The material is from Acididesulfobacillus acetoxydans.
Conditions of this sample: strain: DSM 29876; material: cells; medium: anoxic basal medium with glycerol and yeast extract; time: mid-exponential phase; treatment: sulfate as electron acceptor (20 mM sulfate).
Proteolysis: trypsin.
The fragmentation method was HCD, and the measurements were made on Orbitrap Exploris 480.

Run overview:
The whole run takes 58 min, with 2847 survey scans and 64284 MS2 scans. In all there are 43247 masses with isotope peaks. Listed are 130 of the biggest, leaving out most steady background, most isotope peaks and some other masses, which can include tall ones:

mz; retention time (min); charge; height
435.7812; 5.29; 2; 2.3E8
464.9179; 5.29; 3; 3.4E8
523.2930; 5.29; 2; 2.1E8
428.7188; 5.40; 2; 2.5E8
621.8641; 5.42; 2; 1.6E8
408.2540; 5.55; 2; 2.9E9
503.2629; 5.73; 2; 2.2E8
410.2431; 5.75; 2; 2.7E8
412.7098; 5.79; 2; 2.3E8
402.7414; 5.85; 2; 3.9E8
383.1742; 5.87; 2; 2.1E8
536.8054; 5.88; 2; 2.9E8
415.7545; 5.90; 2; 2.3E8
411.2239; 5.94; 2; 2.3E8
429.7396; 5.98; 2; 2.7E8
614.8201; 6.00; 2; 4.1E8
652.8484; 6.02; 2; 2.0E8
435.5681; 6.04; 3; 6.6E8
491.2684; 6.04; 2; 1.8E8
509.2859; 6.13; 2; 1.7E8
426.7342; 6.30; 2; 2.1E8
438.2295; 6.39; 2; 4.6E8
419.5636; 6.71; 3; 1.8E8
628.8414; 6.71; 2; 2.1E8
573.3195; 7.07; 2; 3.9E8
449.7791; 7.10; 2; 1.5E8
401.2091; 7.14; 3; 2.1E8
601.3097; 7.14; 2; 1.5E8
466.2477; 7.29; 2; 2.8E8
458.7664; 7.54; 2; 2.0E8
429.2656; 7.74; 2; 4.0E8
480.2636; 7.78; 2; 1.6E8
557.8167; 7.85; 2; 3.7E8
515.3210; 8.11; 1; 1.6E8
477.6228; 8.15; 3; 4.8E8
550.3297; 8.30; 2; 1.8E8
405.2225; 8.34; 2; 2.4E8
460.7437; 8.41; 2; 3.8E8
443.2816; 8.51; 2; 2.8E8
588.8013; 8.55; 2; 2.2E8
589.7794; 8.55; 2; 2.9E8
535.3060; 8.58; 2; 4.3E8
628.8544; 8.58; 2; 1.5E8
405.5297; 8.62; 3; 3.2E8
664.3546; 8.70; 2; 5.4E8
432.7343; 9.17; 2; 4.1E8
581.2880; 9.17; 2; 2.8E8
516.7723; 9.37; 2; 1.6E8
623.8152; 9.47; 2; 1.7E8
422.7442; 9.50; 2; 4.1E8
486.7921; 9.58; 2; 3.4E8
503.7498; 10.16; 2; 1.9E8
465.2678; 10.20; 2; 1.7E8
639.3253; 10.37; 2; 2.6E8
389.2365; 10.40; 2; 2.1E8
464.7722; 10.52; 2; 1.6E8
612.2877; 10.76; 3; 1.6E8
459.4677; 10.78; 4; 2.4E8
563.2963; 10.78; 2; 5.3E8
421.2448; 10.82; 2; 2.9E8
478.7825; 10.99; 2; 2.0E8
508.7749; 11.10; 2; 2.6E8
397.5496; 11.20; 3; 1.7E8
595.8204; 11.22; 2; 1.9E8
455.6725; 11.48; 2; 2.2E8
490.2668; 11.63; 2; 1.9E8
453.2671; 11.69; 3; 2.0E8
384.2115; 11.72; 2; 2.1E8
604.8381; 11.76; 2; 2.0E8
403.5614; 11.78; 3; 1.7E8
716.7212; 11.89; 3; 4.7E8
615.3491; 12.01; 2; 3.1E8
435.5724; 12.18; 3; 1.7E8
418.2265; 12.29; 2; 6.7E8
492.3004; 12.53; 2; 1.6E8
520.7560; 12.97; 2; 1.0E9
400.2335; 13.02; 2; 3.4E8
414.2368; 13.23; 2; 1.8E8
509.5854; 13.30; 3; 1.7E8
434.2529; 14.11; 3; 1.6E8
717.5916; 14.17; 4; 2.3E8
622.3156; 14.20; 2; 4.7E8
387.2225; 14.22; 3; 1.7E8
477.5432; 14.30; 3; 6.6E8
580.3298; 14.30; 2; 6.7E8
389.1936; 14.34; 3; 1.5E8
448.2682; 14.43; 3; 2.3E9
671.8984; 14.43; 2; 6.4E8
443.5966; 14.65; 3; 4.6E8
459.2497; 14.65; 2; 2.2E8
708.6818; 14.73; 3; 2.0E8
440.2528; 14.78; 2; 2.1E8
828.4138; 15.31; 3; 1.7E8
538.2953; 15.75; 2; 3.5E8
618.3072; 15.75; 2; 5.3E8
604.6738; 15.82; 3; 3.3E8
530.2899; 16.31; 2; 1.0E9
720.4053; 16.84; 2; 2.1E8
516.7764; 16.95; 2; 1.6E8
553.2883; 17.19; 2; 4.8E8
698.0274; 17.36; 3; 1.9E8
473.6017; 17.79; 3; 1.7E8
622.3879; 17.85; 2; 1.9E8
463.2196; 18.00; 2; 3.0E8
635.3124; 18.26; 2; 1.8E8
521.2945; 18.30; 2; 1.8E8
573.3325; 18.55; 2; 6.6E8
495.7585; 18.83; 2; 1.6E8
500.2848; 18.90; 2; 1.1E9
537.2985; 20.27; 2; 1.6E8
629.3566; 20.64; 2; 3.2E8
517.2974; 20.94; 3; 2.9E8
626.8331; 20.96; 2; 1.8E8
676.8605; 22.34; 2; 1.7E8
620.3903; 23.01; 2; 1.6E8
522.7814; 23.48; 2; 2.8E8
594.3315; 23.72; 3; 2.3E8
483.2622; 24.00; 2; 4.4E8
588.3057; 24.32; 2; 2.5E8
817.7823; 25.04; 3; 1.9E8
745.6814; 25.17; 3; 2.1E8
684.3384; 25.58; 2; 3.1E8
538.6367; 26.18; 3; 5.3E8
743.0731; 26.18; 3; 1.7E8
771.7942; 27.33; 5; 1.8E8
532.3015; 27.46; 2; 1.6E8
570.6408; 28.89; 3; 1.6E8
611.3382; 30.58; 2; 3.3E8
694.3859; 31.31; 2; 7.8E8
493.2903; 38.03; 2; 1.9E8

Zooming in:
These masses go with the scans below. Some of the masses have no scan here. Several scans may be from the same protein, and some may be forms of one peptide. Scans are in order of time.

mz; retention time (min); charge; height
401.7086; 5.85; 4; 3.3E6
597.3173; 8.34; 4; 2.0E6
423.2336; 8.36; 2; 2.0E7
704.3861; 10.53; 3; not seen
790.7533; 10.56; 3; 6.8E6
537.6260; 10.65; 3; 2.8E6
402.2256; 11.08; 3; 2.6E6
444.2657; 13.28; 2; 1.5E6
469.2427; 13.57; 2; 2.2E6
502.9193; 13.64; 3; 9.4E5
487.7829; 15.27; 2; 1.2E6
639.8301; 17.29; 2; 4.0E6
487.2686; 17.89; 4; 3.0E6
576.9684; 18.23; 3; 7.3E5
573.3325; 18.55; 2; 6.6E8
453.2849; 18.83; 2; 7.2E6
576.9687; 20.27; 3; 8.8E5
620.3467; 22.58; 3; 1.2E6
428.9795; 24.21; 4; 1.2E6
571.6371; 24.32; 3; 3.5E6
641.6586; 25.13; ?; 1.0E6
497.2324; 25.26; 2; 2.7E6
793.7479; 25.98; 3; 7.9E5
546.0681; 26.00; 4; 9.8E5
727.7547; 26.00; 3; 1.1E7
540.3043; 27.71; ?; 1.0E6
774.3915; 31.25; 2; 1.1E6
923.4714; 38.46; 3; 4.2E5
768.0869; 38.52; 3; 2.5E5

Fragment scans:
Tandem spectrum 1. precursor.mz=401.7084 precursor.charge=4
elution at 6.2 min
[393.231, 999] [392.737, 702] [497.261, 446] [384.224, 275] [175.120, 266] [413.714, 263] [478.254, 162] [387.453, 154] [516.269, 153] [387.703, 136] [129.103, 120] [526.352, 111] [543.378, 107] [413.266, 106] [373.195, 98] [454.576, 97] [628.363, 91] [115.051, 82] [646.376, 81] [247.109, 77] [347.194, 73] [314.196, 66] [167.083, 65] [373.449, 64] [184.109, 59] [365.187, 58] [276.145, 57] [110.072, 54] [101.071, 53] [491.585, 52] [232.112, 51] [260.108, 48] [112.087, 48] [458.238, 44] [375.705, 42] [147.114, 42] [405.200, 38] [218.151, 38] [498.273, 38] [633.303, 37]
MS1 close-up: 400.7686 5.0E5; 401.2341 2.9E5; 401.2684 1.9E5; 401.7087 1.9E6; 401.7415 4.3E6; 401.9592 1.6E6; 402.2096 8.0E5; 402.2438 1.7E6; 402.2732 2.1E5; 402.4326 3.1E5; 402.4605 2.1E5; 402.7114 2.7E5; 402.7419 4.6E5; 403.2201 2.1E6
Proposed sequence: GGGALREHPPRDEGR [secure, 99%]
Protein: O-antigen ligase-related protein (DEACI_0241, A0A8S0Y1L6)
Peaks accounted for: 497.261 (y13+++), 175.120 (y1), 413.714 (y7++), 478.254 (y12+++), 387.453 (y14++++), 516.269 (y14+++), 387.703 (y14++++ isotope), 373.195 (y13++++), 454.576 (y11+++), 115.051 (b2), 373.449 (y13++++ isotope), 365.187 (y6++), 276.145 (y7+++), 110.072 (H immonium), 112.087 (R-NH3 immonium), 405.200 (y7-NH3++)

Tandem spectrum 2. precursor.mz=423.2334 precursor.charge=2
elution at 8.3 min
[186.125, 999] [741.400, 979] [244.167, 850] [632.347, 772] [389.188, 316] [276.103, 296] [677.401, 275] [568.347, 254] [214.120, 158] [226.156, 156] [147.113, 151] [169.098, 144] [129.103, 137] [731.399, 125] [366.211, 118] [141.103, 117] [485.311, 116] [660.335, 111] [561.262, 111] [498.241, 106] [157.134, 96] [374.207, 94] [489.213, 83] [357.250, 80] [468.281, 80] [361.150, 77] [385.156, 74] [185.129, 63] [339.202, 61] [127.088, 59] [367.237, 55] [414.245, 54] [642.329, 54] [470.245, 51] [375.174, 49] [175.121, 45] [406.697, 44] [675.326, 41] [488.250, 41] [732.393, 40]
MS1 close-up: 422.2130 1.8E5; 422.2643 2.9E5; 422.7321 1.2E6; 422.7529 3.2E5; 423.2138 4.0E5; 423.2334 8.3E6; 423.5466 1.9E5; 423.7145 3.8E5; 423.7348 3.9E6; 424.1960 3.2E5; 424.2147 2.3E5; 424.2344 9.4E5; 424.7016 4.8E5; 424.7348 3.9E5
Proposed sequence: NVM[Oxidation]QIPK [secure, 99%]
Protein: Large ribosomal subunit protein uL5 (rplE, A0A8S0VVW0)
Peaks accounted for: 186.125 (a2), 244.167 (y2), 632.347 (y5), 389.188 (int. M[Oxidation]QI), 276.103 (int. M[Oxidation]Q), 568.347 (y5-CH4SO), 214.120 (b2), 226.156 (y2-H2O), 147.113 (y1), 129.103 (y1-H2O), 366.211 (y6++), 485.311 (y4), 489.213 (b4), 357.250 (y3), 468.281 (y4-NH3), 339.202 (int. QIP)

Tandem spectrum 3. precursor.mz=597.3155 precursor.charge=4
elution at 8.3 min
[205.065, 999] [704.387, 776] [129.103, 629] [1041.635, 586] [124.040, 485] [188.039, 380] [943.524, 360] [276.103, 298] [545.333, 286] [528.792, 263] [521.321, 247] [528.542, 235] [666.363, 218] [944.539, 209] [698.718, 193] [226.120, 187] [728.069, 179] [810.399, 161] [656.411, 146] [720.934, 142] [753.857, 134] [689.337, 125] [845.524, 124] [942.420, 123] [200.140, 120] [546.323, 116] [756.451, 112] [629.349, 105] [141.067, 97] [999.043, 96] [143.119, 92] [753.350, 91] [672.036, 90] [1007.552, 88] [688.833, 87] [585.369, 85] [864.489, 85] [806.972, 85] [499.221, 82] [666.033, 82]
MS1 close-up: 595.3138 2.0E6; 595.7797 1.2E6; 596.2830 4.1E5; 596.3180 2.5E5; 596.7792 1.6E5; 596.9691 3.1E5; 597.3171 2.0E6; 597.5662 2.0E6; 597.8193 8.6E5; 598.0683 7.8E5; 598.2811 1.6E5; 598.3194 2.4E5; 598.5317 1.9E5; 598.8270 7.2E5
Proposed sequence: GM[Oxidation]APQGTDTAEAAKPVTAKPVTTK [secure, 99%]
Protein: Pyruvate ferredoxin/flavodoxin oxidoreductase protein (DEACI_0623, A0A8S0XV34)
Peaks accounted for: 205.065 (b2), 704.387 (y21+++), 129.103 (y1-H2O), 1041.635 (y10), 943.524 (y19++), 276.103 (b3), 545.333 (y5), 528.792 (y21++++ isotope), 521.321 (y10++), 528.542 (y21++++), 226.120 (int. PQ), 728.069 (y22+++), 656.411 (y13++), 720.934 (y14++), 200.140 (int. AK), 756.451 (y15++), 629.349 (y19+++), 141.067 (b2-CH4SO), 999.043 (y20-NH3++), 672.036 (y20+++), 1007.552 (y20++), 585.369 (y11++), 864.489 (y17++), 806.972 (y16++), 499.221 (int. PQGTD)

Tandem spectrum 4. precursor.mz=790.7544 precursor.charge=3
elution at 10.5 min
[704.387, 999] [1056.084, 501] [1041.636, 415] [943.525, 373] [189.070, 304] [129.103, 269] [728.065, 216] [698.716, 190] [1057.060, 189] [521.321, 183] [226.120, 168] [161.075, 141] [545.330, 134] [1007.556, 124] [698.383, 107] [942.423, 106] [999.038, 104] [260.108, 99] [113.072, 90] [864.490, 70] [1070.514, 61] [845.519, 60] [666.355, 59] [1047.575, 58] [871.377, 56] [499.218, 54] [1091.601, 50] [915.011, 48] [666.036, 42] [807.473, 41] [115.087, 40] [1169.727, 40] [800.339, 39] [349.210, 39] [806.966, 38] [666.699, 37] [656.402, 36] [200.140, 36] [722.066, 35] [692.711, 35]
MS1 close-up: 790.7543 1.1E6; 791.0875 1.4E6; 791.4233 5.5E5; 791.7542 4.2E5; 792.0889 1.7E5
Compared with scan 3, the neutral mass is about 15.99 Da lighter. The peaks in common include that scan's y10++, y13++, y16++, y17++, y19++, y20++, y21+++ and y22+++. Moved by the same mass: that scan's b2 to 189.070, b3 to 260.108.
Proposed sequence: GMAPQGTDTAEAAKPVTAKPVTTK [secure, 99%]
Protein: Pyruvate ferredoxin/flavodoxin oxidoreductase protein (DEACI_0623, A0A8S0XV34)
Peaks accounted for: 704.387 (y21+++), 1056.084 (y21++), 1041.636 (y10), 943.525 (y19++), 189.070 (b2), 129.103 (y1-H2O), 728.065 (y22+++), 521.321 (y10++), 226.120 (int. PQ), 161.075 (a2), 545.330 (y5), 1007.556 (y20++), 999.038 (y20-NH3++), 260.108 (b3), 864.490 (y17++), 845.519 (y8), 1047.575 (y21-NH3++), 499.218 (int. PQGTD), 1091.601 (y22++), 915.011 (y18++), 807.473 (y16++ isotope), 1169.727 (y11), 349.210 (y3), 806.966 (y16++), 656.402 (y13++), 200.140 (int. AK)

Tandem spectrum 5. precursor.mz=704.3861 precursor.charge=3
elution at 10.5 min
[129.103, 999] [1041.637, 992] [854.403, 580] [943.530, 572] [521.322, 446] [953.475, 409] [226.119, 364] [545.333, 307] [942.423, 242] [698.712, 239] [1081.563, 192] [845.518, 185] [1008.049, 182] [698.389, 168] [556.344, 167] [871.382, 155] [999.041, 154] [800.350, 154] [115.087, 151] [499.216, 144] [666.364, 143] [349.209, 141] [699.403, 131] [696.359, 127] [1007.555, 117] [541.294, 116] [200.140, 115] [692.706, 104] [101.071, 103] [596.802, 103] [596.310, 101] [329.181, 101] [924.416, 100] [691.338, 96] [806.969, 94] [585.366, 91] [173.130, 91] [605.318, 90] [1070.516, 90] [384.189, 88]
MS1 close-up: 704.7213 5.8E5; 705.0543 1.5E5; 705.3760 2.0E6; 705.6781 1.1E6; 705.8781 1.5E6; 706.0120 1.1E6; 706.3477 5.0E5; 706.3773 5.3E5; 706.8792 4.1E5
Relative to scan 4, this peptide measures about 259.10 Da lighter. Recurring here: scan 4's y3, y5, y8, y10, y10++, y16++, y19++ and y20++.
Proposed sequence: PQGTDTAEAAKPVTAKPVTTK [secure, 99%]
Protein: Pyruvate ferredoxin/flavodoxin oxidoreductase protein (DEACI_0623, A0A8S0XV34)
Peaks accounted for: 129.103 (y1-H2O), 1041.637 (y10), 943.530 (y19++), 521.322 (y10++), 226.119 (b2), 545.333 (y5), 942.423 (b10), 698.712 (precursor-NH3+++), 845.518 (y8), 1008.049 (y20++ isotope), 698.389 (precursor-H2O+++), 871.382 (b9), 999.041 (y20-NH3++), 800.350 (b8), 499.216 (b5), 349.209 (y3), 1007.555 (y20++), 200.140 (int. AK), 101.071 (Q immonium), 924.416 (b10-H2O), 806.969 (y16++), 585.366 (y11++), 1070.516 (b11), 384.189 (b4)

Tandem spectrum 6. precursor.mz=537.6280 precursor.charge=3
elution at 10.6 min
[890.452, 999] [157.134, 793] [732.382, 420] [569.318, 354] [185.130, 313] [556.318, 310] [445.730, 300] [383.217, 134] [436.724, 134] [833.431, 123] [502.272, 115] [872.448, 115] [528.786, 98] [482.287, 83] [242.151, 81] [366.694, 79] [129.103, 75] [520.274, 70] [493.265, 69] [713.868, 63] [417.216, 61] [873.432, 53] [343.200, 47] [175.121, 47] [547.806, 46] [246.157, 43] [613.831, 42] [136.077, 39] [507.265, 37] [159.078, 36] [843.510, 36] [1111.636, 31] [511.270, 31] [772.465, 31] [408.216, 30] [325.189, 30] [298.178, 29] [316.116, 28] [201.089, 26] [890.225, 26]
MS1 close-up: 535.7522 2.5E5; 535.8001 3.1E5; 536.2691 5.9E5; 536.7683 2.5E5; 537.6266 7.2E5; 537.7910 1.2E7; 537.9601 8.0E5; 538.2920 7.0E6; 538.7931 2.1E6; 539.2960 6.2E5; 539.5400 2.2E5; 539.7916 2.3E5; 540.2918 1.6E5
Proposed sequence: ALAEDPGNANAAQLKK [probable, 90%]
Protein: TPR repeat region circular profile (DEACI_0401, A0A8S0WL19)
Peaks accounted for: 157.134 (a2), 185.130 (b2), 556.318 (y11++), 129.103 (y1-H2O), 713.868 (y14++), 547.806 (y11-NH3++), 613.831 (y12++), 843.510 (y8), 1111.636 (y11), 772.465 (y7), 316.116 (int. AED)
Probable co-eluting peptide: ALGTYSVHAR, 2+, precursor 537.79. Ions: 175.121 (y1), 242.151 (b3), 246.157 (y2), 343.200 (b4), 383.217 (y3), 482.287 (y4), 569.318 (y5), 732.382 (y6), 833.431 (y7), 890.452 (y8)

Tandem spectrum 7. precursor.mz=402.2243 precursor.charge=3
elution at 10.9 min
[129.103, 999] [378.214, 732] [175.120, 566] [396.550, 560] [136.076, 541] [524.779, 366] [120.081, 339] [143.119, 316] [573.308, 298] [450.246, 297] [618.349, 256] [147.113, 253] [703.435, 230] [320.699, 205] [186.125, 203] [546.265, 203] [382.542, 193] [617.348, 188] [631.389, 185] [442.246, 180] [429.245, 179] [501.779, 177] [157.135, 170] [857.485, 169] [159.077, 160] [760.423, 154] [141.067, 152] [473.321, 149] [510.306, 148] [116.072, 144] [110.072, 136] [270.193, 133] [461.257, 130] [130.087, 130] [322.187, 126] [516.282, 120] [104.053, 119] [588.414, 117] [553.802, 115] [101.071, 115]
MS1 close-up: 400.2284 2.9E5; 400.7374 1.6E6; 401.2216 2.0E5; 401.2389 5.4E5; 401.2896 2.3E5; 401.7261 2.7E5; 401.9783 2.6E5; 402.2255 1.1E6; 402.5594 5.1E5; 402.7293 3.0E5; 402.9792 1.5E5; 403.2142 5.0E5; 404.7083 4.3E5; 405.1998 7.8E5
Proposed sequence: RLVRDDQFR [secure, 99%]
Protein: Uridine kinase (DEACI_1401, A0A8S0VWP1)
Peaks accounted for: 378.214 (b6++), 175.120 (y1), 396.550 (precursor-NH3+++), 524.779 (y8++), 120.081 (F immonium), 450.246 (y3), 320.699 (b5++), 442.246 (b7++), 270.193 (b2), 322.187 (y2), 101.071 (Q immonium)

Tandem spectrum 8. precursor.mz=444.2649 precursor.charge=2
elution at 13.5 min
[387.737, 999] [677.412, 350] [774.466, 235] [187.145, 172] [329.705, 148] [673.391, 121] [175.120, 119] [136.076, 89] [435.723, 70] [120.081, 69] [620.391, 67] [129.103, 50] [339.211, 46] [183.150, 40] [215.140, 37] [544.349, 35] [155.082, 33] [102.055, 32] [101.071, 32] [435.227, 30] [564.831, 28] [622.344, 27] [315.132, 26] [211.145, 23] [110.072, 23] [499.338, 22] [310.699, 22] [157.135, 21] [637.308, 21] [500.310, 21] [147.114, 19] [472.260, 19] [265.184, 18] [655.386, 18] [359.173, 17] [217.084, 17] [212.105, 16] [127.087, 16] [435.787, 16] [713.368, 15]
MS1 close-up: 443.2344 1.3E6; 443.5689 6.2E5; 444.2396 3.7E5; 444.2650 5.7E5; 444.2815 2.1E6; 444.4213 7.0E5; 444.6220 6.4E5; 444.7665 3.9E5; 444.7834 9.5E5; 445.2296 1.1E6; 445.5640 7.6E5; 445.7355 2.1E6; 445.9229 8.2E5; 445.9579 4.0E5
Proposed sequence: TLEGQIVK [probable, 90%]
Protein: DGTPase (DEACI_1290, A0A8S0W5T7)
Peaks accounted for: 187.145 (a2), 673.391 (y6), 129.103 (y1-H2O), 215.140 (b2), 544.349 (y5), 102.055 (E immonium), 101.071 (Q immonium), 147.114 (y1), 655.386 (y6-H2O)

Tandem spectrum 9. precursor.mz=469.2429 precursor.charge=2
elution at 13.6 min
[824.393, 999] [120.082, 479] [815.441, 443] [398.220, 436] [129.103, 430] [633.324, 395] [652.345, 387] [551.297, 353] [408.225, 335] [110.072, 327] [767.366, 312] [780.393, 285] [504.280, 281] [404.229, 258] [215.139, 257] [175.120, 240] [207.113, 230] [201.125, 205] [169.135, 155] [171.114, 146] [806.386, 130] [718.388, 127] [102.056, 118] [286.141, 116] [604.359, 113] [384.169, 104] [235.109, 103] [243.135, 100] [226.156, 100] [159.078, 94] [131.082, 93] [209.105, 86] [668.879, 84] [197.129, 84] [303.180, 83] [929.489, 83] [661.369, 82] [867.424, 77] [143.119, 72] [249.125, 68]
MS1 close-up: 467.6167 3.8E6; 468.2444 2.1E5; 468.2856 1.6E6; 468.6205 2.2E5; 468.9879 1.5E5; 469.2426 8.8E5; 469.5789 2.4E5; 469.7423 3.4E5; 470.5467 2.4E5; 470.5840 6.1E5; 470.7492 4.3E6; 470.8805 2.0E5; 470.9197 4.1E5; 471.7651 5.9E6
Proposed sequence: IGDTFTAGR [secure, 99%]
Protein: Rhamnose ABC transporter, rhamnose-binding protein (DEACI_1981, A0A8S0Y2X0)
Peaks accounted for: 824.393 (y8), 120.082 (F immonium), 652.345 (y6), 551.297 (y5), 767.366 (y7), 404.229 (y4), 175.120 (y1), 171.114 (b2), 806.386 (y8-H2O), 286.141 (b3), 303.180 (y3), 143.119 (a2), 249.125 (int. TF)

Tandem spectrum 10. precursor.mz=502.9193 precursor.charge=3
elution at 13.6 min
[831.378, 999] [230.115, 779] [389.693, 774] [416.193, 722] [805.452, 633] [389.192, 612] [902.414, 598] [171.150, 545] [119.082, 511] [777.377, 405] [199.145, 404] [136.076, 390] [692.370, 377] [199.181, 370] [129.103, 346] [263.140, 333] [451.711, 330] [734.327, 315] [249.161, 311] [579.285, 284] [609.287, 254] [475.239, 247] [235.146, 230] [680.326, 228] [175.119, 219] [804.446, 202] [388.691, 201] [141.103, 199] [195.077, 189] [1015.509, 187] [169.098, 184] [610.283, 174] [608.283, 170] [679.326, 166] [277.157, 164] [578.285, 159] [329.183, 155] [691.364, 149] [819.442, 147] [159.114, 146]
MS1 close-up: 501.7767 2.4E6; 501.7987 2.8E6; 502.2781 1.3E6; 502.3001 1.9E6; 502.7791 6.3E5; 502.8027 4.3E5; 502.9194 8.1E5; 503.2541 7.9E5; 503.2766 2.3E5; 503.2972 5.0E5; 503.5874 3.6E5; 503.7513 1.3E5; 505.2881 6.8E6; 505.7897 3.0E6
Proposed sequence: TQVYIAPSGDHYR [secure, 99%]
Protein: DGTPase (DEACI_1290, A0A8S0W5T7)
Peaks accounted for: 831.378 (y7), 230.115 (b2), 416.193 (y7++), 902.414 (y8), 136.076 (Y immonium), 451.711 (y8++), 734.327 (y6), 475.239 (y3), 175.119 (y1), 1015.509 (y9), 329.183 (b3)

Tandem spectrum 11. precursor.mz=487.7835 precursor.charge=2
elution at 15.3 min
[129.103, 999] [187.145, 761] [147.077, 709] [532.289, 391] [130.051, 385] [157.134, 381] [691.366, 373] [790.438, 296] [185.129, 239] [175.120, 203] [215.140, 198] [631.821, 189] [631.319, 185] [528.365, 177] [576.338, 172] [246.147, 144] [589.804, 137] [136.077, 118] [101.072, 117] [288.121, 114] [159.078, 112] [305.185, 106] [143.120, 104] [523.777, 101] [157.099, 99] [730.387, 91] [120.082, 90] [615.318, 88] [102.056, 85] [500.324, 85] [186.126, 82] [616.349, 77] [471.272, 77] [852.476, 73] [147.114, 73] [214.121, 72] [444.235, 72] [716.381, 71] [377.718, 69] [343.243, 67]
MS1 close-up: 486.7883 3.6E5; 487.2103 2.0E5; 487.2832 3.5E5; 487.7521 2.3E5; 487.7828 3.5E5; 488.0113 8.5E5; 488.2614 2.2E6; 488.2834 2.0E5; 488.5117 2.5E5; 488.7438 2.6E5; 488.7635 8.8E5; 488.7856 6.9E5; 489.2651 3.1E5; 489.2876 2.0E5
Proposed sequence: ALVDGTITGK [secure, 99%]
Protein: Rhamnose ABC transporter, rhamnose-binding protein (DEACI_1981, A0A8S0Y2X0)
Peaks accounted for: 129.103 (y1-H2O), 157.134 (a2), 691.366 (y7), 790.438 (y8), 185.129 (b2), 576.338 (y6), 305.185 (y3), 186.126 (y2-H2O), 147.114 (y1)

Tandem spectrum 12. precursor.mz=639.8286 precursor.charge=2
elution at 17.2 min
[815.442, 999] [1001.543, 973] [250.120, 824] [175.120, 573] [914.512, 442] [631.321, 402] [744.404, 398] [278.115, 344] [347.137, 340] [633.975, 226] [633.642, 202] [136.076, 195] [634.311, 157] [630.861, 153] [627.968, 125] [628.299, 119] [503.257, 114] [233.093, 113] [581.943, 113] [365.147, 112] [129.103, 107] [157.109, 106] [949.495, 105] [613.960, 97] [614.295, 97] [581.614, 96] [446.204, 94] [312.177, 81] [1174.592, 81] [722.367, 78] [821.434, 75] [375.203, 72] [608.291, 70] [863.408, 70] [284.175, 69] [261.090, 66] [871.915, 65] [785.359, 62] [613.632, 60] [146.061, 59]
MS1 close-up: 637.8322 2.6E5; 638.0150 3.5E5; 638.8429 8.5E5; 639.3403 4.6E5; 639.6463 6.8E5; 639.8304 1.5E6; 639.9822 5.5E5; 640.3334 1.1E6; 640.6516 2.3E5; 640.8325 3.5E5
Proposed sequence: NYSVALQQAER [secure, 99%]
Protein: O-antigen ligase-related protein (DEACI_0241, A0A8S0Y1L6)
Peaks accounted for: 815.442 (y7), 1001.543 (y9), 250.120 (a2), 175.120 (y1), 914.512 (y8), 631.321 (y5), 744.404 (y6), 278.115 (b2), 347.137 (b3-H2O), 136.076 (Y immonium), 503.257 (y4), 365.147 (b3), 157.109 (y1-H2O), 614.295 (y5-NH3), 446.204 (b4-H2O), 375.203 (y3), 261.090 (b2-NH3)

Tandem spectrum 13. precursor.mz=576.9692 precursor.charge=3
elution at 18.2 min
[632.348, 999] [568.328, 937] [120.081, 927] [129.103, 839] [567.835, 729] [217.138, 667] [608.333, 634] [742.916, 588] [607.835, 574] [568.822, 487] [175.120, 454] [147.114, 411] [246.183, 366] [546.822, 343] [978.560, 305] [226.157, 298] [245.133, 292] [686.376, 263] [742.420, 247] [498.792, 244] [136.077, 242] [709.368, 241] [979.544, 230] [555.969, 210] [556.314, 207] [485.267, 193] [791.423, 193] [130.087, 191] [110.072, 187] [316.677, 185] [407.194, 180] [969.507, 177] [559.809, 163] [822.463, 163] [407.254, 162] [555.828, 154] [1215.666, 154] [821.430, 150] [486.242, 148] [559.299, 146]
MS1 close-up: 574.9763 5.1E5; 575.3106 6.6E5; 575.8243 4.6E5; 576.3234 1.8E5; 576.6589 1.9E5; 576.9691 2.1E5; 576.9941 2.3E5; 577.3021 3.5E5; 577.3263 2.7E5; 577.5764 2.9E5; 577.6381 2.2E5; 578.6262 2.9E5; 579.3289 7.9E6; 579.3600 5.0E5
Proposed sequence: FGYKNVM[Oxidation]QIPKMEK [probable, 90%]
Protein: Large ribosomal subunit protein uL5 (rplE, A0A8S0VVW0)
Peaks accounted for: 632.348 (y5), 120.081 (F immonium), 129.103 (y1-H2O), 147.114 (y1), 136.077 (Y immonium), 709.368 (b6), 791.423 (y13++), 130.087 (y1-NH3), 316.677 (y5++), 407.194 (y3), 486.242 (int. M[Oxidation]QIP)

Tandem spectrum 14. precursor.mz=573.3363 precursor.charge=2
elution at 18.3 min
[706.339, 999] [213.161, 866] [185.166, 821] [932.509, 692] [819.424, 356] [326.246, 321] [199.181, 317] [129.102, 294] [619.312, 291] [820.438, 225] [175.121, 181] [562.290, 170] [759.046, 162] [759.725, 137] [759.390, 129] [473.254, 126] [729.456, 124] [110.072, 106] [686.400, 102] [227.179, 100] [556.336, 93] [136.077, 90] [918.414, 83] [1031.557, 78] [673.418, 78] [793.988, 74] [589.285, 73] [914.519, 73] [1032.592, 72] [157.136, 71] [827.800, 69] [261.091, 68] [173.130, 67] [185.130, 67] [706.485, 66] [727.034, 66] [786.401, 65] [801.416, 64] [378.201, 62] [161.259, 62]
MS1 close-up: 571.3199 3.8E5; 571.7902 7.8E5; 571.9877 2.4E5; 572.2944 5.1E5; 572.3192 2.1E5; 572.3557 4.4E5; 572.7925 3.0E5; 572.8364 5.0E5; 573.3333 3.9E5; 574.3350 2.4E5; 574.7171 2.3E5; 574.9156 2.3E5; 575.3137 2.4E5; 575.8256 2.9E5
Proposed sequence: IVLISGPSSSGK at M+1 [secure, 99%]
Protein: Uridine kinase (DEACI_1401, A0A8S0VWP1)
Peaks accounted for: 706.339 (y8), 213.161 (b2), 185.166 (a2), 932.509 (y10), 819.424 (y9), 326.246 (b3), 129.102 (y1-H2O), 619.312 (y7), 562.290 (y6), 1031.557 (y11), 801.416 (y9-H2O), 378.201 (y4)

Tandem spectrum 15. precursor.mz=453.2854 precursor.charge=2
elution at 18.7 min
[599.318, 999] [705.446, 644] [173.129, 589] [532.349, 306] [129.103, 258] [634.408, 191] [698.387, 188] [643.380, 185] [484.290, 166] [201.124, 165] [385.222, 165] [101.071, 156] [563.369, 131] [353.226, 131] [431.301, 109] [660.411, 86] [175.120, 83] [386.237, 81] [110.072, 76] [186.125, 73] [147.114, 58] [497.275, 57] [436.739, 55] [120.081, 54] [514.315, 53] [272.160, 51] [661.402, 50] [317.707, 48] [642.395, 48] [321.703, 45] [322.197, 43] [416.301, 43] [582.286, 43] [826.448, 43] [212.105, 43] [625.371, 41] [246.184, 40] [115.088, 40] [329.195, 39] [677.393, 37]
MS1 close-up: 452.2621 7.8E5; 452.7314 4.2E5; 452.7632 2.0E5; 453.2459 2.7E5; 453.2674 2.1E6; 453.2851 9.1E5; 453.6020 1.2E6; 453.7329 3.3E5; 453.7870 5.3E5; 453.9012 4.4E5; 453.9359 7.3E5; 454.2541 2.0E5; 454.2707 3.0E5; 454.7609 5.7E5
Proposed sequence: SIAAFKLR [secure, 99%]
Protein: Large ribosomal subunit protein uL5 (rplE, A0A8S0VVW0)
Peaks accounted for: 705.446 (y6), 173.129 (a2), 634.408 (y5), 201.124 (b2), 563.369 (y4), 353.226 (y6++), 175.120 (y1), 120.081 (F immonium), 272.160 (b3), 317.707 (y5++), 416.301 (y3)
Probable co-eluting peptide: RIDVDVQTGKVK, 3+, precursor 453.27. Ions: 147.114 (y1), 246.184 (y2), 385.222 (b3), 431.301 (y4), 484.290 (b4), 532.349 (y5), 599.318 (b5), 660.411 (y6), 698.387 (b6), 826.448 (b7)

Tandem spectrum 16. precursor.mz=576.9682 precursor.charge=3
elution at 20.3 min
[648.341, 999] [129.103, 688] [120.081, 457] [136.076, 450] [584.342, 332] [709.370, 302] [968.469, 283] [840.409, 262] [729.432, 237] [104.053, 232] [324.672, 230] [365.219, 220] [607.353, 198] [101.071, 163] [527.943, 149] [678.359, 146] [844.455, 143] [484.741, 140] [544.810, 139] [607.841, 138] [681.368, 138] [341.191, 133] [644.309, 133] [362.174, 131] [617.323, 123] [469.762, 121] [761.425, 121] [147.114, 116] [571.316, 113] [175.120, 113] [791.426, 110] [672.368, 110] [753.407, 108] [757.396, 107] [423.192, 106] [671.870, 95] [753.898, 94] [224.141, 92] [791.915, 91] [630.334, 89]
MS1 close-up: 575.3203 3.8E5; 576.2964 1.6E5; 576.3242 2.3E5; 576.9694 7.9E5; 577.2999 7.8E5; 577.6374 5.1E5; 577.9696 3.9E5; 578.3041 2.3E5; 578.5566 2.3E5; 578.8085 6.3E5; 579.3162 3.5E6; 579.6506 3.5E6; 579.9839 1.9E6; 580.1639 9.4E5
Proposed sequence: FGYKNVMQIPKM[Oxidation]EK [secure, 99%]
Protein: Large ribosomal subunit protein uL5 (rplE, A0A8S0VVW0)
Peaks accounted for: 648.341 (y5), 129.103 (y1-H2O), 120.081 (F immonium), 136.076 (Y immonium), 584.342 (y5-CH4SO), 709.370 (b6), 968.469 (b8), 840.409 (b7), 104.053 (M immonium), 324.672 (y5++), 101.071 (Q immonium), 527.943 (y13+++), 484.741 (b8++), 681.368 (y11++), 617.323 (y10++), 761.425 (y6), 147.114 (y1), 672.368 (y11-H2O++), 423.192 (y3), 753.898 (y12-H2O++), 630.334 (y5-H2O)

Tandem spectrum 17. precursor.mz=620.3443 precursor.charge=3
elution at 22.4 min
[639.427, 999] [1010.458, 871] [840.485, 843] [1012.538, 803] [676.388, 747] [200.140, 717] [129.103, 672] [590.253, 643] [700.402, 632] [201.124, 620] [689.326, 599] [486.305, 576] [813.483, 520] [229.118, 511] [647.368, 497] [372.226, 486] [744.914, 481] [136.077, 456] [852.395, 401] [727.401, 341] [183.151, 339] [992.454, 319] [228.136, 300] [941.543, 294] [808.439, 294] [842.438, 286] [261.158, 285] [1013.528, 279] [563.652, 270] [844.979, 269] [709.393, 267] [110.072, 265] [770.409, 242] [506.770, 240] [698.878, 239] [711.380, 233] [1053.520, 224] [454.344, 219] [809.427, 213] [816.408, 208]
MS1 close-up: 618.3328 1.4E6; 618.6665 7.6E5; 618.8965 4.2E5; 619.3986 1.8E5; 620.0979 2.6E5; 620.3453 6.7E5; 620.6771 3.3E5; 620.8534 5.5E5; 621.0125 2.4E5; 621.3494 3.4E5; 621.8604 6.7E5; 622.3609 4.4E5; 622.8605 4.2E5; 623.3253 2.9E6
Proposed sequence: KVIIGQPIGTYVGRDNE [probable, 90%]
Protein: Uridylate kinase (pyrH, A0A8S0VY35)
Peaks accounted for: 639.427 (b6), 1010.458 (y9), 590.253 (y5), 689.326 (y6), 136.077 (Y immonium), 852.395 (y7), 992.454 (y9-H2O), 454.344 (b4), 816.408 (y15++)

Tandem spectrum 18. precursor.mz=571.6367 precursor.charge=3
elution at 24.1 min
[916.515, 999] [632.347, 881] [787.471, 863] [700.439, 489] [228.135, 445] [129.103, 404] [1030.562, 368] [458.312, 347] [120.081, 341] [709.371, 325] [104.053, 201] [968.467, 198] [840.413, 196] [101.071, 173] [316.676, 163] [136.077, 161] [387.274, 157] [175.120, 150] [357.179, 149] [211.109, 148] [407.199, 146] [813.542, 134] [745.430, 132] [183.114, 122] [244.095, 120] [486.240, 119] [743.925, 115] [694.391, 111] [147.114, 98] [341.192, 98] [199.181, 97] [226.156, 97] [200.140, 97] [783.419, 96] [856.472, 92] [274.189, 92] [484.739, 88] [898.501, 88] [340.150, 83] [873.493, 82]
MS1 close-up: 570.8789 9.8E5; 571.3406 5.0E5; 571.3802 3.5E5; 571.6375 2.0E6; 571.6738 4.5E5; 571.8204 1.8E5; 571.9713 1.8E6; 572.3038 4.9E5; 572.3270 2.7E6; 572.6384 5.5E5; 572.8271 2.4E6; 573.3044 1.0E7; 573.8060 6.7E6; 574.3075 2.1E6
Relative to scan 16, this peptide measures about 15.99 Da lighter. The peaks in common include that scan's b6, b7, b8, b8++ and y1. Shifted by that mass, divided by the ion's charge: that scan's y3 to 407.199, y5 to 632.347, y5++ to 316.676, y6 to 745.430.
Proposed sequence: FGYKNVMQIPKMEK [secure, 99%]
Protein: Large ribosomal subunit protein uL5 (rplE, A0A8S0VVW0)
Peaks accounted for: 632.347 (y5), 129.103 (y1-H2O), 120.081 (F immonium), 709.371 (b6), 104.053 (M immonium), 968.467 (b8), 840.413 (b7), 101.071 (Q immonium), 316.676 (y5++), 136.077 (Y immonium), 407.199 (y3), 745.430 (y6), 486.240 (int. PKME), 147.114 (y1), 783.419 (y13++), 856.472 (y7-NH3), 484.739 (b8++), 873.493 (y7)
Probable co-eluting peptide: LNESELALVR, 2+, precursor 572.33. Ions: 175.120 (y1), 228.135 (b2), 274.189 (y2), 357.179 (b3), 387.274 (y3), 458.312 (y4), 700.439 (y6), 787.471 (y7), 916.515 (y8), 1030.562 (y9)

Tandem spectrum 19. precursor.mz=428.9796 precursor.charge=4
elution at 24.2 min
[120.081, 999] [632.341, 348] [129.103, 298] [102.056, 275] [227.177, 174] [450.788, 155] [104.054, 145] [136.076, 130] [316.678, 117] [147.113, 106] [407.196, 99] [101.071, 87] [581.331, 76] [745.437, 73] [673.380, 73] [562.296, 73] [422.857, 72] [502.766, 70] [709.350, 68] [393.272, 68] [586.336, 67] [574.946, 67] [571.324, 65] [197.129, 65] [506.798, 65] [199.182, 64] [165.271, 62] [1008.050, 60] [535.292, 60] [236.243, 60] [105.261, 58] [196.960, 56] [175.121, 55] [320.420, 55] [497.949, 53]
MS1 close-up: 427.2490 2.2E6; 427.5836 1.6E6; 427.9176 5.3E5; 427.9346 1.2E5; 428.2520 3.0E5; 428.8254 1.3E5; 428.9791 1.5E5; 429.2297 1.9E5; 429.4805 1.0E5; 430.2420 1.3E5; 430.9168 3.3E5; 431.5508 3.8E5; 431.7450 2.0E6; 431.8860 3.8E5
The same neutral mass as scan 18, at another charge and at about the same time. Shared peaks include scan 18's y1, y3, y5, y5++ and y6.
Proposed sequence: FGYKNVMQIPKMEK [secure, 99%]
Protein: Large ribosomal subunit protein uL5 (rplE, A0A8S0VVW0)
Peaks accounted for: 120.081 (F immonium), 632.341 (y5), 129.103 (y1-H2O), 102.056 (E immonium), 104.054 (M immonium), 136.076 (Y immonium), 316.678 (y5++), 147.113 (y1), 407.196 (y3), 101.071 (Q immonium), 745.437 (y6), 673.380 (y11++), 502.766 (y8++), 535.292 (y4)

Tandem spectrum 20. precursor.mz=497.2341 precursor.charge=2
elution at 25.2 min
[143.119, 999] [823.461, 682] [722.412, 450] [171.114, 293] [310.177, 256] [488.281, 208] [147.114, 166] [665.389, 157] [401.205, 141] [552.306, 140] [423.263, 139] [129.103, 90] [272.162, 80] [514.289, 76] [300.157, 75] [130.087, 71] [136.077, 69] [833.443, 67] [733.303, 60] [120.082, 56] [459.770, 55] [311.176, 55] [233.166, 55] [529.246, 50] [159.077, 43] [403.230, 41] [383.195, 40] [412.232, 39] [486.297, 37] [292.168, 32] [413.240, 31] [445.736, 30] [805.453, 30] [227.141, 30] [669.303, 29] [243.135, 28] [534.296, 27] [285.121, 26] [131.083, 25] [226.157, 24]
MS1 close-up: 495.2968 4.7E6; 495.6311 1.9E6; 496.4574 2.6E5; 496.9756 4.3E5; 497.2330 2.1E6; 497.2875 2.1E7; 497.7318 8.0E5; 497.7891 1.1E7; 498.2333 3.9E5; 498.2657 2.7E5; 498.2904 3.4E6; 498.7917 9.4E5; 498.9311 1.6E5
Proposed sequence: LFGM[Oxidation]PFHE [favoured, 65%]; or LEM[Oxidation]DDINK [outside chance, 5%]
More than one sequence is compatible with the scan.
Protein: Large ribosomal subunit protein uL5 (rplE, A0A8S0VVW0), if the peptide is right
Peaks accounted for, taking the likeliest candidate: 733.303 (y6), 120.082 (F immonium), 233.166 (a2), 529.246 (y4), 669.303 (y6-CH4SO), 285.121 (y2)
Probable co-eluting peptide: GLTGLEIYK, 2+, precursor 497.29. Ions: 147.114 (y1), 171.114 (b2), 272.162 (b3), 310.177 (y2), 423.263 (y3), 552.306 (y4), 665.389 (y5), 722.412 (y6), 823.461 (y7)

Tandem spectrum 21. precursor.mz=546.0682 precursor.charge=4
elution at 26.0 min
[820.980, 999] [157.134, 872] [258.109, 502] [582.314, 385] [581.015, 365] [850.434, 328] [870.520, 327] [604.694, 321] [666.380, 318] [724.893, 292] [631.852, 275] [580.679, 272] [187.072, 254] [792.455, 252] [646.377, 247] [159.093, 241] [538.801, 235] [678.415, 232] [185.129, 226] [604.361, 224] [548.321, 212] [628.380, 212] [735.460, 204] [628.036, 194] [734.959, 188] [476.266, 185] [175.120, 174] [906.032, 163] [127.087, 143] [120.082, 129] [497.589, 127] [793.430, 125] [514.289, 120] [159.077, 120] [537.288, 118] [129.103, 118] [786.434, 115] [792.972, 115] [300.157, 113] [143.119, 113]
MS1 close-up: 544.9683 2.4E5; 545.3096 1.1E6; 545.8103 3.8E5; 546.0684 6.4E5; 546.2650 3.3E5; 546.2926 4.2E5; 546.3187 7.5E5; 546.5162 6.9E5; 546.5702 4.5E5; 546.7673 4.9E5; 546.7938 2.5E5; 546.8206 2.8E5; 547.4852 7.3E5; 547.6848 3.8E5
Proposed sequence: AIDAAVGDLTKISGQRPIVTR [probable, 90%]
Protein: Large ribosomal subunit protein uL5 (rplE, A0A8S0VVW0)
Peaks accounted for: 820.980 (y15++), 157.134 (a2), 258.109 (int. DAA), 581.015 (y16+++ isotope), 870.520 (y16++), 604.694 (y17+++ isotope), 666.380 (y19+++), 580.679 (y16+++), 187.072 (int. DA), 678.415 (y12++), 185.129 (b2), 604.361 (y17+++), 735.460 (y13++ isotope), 628.036 (y18+++), 734.959 (y13++), 175.120 (y1), 906.032 (y17++), 159.077 (int. DA-CO), 300.157 (b3)

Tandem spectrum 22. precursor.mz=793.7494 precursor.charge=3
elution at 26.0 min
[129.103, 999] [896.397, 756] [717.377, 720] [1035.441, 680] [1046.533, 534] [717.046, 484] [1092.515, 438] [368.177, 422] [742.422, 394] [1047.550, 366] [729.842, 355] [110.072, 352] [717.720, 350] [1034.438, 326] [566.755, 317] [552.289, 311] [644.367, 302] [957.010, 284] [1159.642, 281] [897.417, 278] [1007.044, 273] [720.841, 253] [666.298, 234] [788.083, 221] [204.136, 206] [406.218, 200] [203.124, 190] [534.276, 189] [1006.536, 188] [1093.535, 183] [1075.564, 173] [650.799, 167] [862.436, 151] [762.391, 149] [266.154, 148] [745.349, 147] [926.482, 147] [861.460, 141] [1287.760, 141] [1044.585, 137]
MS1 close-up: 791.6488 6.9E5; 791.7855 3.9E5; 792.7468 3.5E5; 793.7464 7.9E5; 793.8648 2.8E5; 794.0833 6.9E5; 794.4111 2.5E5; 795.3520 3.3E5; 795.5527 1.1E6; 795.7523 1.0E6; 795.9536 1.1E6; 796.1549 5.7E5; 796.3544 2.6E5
Proposed sequence: MVHVDQADPVKIGQVEVQAMGK [probable, 90%]
Protein: Rhamnose ABC transporter, rhamnose-binding protein (DEACI_1981, A0A8S0Y2X0)
Peaks accounted for: 129.103 (y1-H2O), 896.397 (b8), 717.377 (y20+++ isotope), 1046.533 (y10), 717.046 (y20+++), 1092.515 (b10), 368.177 (b3), 742.422 (y14++), 110.072 (H immonium), 644.367 (y12++), 957.010 (y18++), 1159.642 (y11), 1007.044 (y19++ isotope), 788.083 (precursor-NH3+++), 204.136 (y2), 406.218 (y4), 203.124 (a2), 534.276 (y5), 1006.536 (y19++), 762.391 (y7), 745.349 (y7-NH3), 861.460 (y8)

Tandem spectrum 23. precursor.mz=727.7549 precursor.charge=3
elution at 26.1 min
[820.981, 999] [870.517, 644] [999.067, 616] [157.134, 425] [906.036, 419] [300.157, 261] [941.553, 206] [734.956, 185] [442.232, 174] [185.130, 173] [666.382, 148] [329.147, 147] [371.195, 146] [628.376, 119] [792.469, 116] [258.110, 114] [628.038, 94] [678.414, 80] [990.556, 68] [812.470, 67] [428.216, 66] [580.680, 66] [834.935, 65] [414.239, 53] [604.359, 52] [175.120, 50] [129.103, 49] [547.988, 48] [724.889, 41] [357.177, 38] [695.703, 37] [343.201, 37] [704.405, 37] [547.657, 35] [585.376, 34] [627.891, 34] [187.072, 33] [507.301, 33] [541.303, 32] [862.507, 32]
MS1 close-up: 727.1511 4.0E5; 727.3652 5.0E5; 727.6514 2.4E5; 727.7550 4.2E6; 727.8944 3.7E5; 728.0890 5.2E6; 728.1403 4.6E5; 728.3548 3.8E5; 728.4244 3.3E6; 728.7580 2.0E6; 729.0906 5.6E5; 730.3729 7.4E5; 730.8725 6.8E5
Same neutral mass as scan 21, at another charge and at about the same time. Recurring here: that scan's y1, y12++, y13++, y15++, y16++, y17++, y18+++ and y19+++.
Proposed sequence: AIDAAVGDLTKISGQRPIVTR [secure, 99%]
Protein: Large ribosomal subunit protein uL5 (rplE, A0A8S0VVW0)
Peaks accounted for: 820.981 (y15++), 870.517 (y16++), 999.067 (y19++), 157.134 (a2), 906.036 (y17++), 300.157 (b3), 941.553 (y18++), 734.956 (y13++), 442.232 (b5), 185.130 (b2), 666.382 (y19+++), 371.195 (b4), 628.376 (y18+++ isotope), 792.469 (y14++), 258.110 (int. DAA), 628.038 (y18+++), 678.414 (y12++), 990.556 (y19-NH3++), 812.470 (y15-NH3++), 414.239 (a5), 175.120 (y1), 357.177 (int. DAAV), 343.201 (a4), 585.376 (y5), 627.891 (y11++), 187.072 (int. DA), 507.301 (y9++), 541.303 (b6)

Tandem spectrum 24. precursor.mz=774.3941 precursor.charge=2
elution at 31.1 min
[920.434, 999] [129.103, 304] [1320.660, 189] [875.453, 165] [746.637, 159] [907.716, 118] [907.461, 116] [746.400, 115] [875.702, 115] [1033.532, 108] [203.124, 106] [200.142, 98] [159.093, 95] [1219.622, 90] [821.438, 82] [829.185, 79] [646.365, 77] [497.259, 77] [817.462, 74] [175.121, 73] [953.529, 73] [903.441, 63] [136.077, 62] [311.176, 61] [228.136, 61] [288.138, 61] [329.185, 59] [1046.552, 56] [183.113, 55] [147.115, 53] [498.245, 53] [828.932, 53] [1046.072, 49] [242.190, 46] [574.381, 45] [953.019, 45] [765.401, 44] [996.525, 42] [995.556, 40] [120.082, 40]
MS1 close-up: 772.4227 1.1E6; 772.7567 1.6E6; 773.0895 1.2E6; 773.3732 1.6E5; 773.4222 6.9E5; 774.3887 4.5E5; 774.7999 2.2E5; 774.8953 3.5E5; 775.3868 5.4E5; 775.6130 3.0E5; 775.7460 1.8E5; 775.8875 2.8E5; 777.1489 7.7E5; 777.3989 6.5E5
Proposed sequence: QVTWIPAYGPEMR [probable, 90%]
Protein: Pyruvate ferredoxin/flavodoxin oxidoreductase protein (DEACI_0623, A0A8S0XV34)
Peaks accounted for: 920.434 (y8), 1320.660 (y11), 1033.532 (y9), 200.142 (a2), 159.093 (W immonium), 1219.622 (y10), 497.259 (b4-H2O), 175.121 (y1), 136.077 (Y immonium), 311.176 (b3-H2O), 228.136 (b2), 288.138 (int. TW), 329.185 (b3), 498.245 (b4-NH3), 765.401 (precursor-H2O++)

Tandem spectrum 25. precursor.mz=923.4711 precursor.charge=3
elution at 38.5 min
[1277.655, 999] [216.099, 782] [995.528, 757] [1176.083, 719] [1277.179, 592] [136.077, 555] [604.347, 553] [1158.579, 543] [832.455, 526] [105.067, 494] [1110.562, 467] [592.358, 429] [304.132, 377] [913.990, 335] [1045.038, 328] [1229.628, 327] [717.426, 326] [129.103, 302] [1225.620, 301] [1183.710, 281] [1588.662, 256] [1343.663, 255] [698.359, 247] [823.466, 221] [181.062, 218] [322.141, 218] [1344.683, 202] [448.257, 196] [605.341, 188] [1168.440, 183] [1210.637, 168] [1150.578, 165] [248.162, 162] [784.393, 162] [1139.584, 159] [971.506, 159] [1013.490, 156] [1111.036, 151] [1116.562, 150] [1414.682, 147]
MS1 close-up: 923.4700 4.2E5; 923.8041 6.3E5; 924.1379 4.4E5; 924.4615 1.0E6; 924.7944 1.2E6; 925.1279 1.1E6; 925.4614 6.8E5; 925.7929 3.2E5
Proposed sequence: SQPDDVTLKEQLANAYYDLGVTATR [probable, 90%]
Protein: TPR repeat region circular profile (DEACI_0401, A0A8S0WL19)
Peaks accounted for: 216.099 (b2), 995.528 (y9), 136.077 (Y immonium), 604.347 (y6), 1158.579 (y10), 832.455 (y8), 1229.628 (y11), 717.426 (y7), 1343.663 (y12), 448.257 (y4), 1414.682 (y13)

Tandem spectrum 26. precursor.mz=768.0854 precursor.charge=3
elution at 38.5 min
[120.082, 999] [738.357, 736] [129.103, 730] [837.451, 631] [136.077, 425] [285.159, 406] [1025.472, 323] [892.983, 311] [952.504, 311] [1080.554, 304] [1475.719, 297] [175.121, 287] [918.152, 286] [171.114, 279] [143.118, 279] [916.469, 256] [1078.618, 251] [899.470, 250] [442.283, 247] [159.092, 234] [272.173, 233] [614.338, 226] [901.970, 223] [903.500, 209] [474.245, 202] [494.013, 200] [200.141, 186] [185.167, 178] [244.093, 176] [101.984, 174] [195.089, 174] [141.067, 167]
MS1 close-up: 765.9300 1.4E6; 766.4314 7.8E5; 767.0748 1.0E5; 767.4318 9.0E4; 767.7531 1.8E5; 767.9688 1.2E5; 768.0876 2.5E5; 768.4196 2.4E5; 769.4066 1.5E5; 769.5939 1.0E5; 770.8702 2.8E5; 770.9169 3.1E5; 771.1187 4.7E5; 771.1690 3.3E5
Proposed sequence: GLNLTEPVLDGILNHTGDGIPR at M+1 [probable, 90%]
Protein: DGTPase (DEACI_1290, A0A8S0W5T7)
Peaks accounted for: 837.451 (y16++), 285.159 (b3), 892.983 (y17-H2O++), 952.504 (y18++), 175.121 (y1), 171.114 (b2), 143.118 (a2), 442.283 (y4), 272.173 (y2), 614.338 (y6), 901.970 (y17++)

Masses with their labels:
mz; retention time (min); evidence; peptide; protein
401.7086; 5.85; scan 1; GGGALREHPPRDEGR; O-antigen ligase-related protein (A0A8S0Y1L6)
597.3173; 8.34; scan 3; GM[Oxidation]APQGTDTAEAAKPVTAKPVTTK; Pyruvate ferredoxin/flavodoxin oxidoreductase protein (A0A8S0XV34)
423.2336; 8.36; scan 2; NVM[Oxidation]QIPK; rplE
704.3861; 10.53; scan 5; PQGTDTAEAAKPVTAKPVTTK; Pyruvate ferredoxin/flavodoxin oxidoreductase protein (A0A8S0XV34)
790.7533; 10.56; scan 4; GMAPQGTDTAEAAKPVTAKPVTTK; Pyruvate ferredoxin/flavodoxin oxidoreductase protein (A0A8S0XV34)
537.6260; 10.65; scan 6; ALAEDPGNANAAQLKK; TPR repeat region circular profile (A0A8S0WL19)
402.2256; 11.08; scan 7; RLVRDDQFR; Uridine kinase (A0A8S0VWP1)
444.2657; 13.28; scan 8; TLEGQIVK; DGTPase (A0A8S0W5T7)
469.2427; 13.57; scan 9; IGDTFTAGR; Rhamnose ABC transporter, rhamnose-binding protein (A0A8S0Y2X0)
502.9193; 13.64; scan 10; TQVYIAPSGDHYR; DGTPase (A0A8S0W5T7)
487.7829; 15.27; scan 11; ALVDGTITGK; Rhamnose ABC transporter, rhamnose-binding protein (A0A8S0Y2X0)
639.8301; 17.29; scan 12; NYSVALQQAER; O-antigen ligase-related protein (A0A8S0Y1L6)
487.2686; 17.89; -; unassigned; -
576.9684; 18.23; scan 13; FGYKNVM[Oxidation]QIPKMEK; rplE
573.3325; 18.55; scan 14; IVLISGPSSSGK at M+1; Uridine kinase (A0A8S0VWP1)
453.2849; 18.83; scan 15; SIAAFKLR; rplE
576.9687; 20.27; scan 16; FGYKNVMQIPKM[Oxidation]EK; rplE
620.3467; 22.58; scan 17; KVIIGQPIGTYVGRDNE; pyrH
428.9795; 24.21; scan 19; FGYKNVMQIPKMEK; rplE
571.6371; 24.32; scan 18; FGYKNVMQIPKMEK; rplE
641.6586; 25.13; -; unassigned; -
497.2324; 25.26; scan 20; LFGM[Oxidation]PFHE (uncertain); rplE, if the peptide is right
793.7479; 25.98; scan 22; MVHVDQADPVKIGQVEVQAMGK; Rhamnose ABC transporter, rhamnose-binding protein (A0A8S0Y2X0)
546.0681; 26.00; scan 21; AIDAAVGDLTKISGQRPIVTR; rplE
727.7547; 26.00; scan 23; AIDAAVGDLTKISGQRPIVTR; rplE
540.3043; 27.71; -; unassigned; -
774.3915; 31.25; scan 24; QVTWIPAYGPEMR; Pyruvate ferredoxin/flavodoxin oxidoreductase protein (A0A8S0XV34)
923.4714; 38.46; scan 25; SQPDDVTLKEQLANAYYDLGVTATR; TPR repeat region circular profile (A0A8S0WL19)
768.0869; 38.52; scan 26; GLNLTEPVLDGILNHTGDGIPR at M+1; DGTPase (A0A8S0W5T7)

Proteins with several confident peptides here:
- Scans 1 and 12: 2 peptides of O-antigen ligase-related protein (DEACI_0241, A0A8S0Y1L6). These scans cover residues 480-494 and 581-591 of its 820 residues.
- Scans 2, 13, 15, 16, 18, 19, 21 and 23: 4 peptides of Large ribosomal subunit protein uL5 (rplE, A0A8S0VVW0). These scans cover residues 20-33, 49-69 and 73-80 of its 179 residues. Scan 20 may belong here too.
- Scans 3, 4, 5 and 24: 3 peptides of Pyruvate ferredoxin/flavodoxin oxidoreductase protein (DEACI_0623, A0A8S0XV34). These scans cover residues 10-33 and 61-73 of its 208 residues.
- Scans 6 and 25: 2 peptides of TPR repeat region circular profile (DEACI_0401, A0A8S0WL19). These scans cover residues 74-98 and 186-201 of its 214 residues.
- Scans 7 and 14: 2 peptides of Uridine kinase (DEACI_1401, A0A8S0VWP1). These scans cover residues 202-213 and 357-365 of its 465 residues.
- Scans 8, 10 and 26: 3 peptides of DGTPase (DEACI_1290, A0A8S0W5T7). These scans cover residues 96-108 and 183-212 of its 363 residues.
- Scans 9, 11 and 22: 3 peptides of Rhamnose ABC transporter, rhamnose-binding protein (DEACI_1981, A0A8S0Y2X0). These scans cover residues 144-165 and 301-319 of its 355 residues.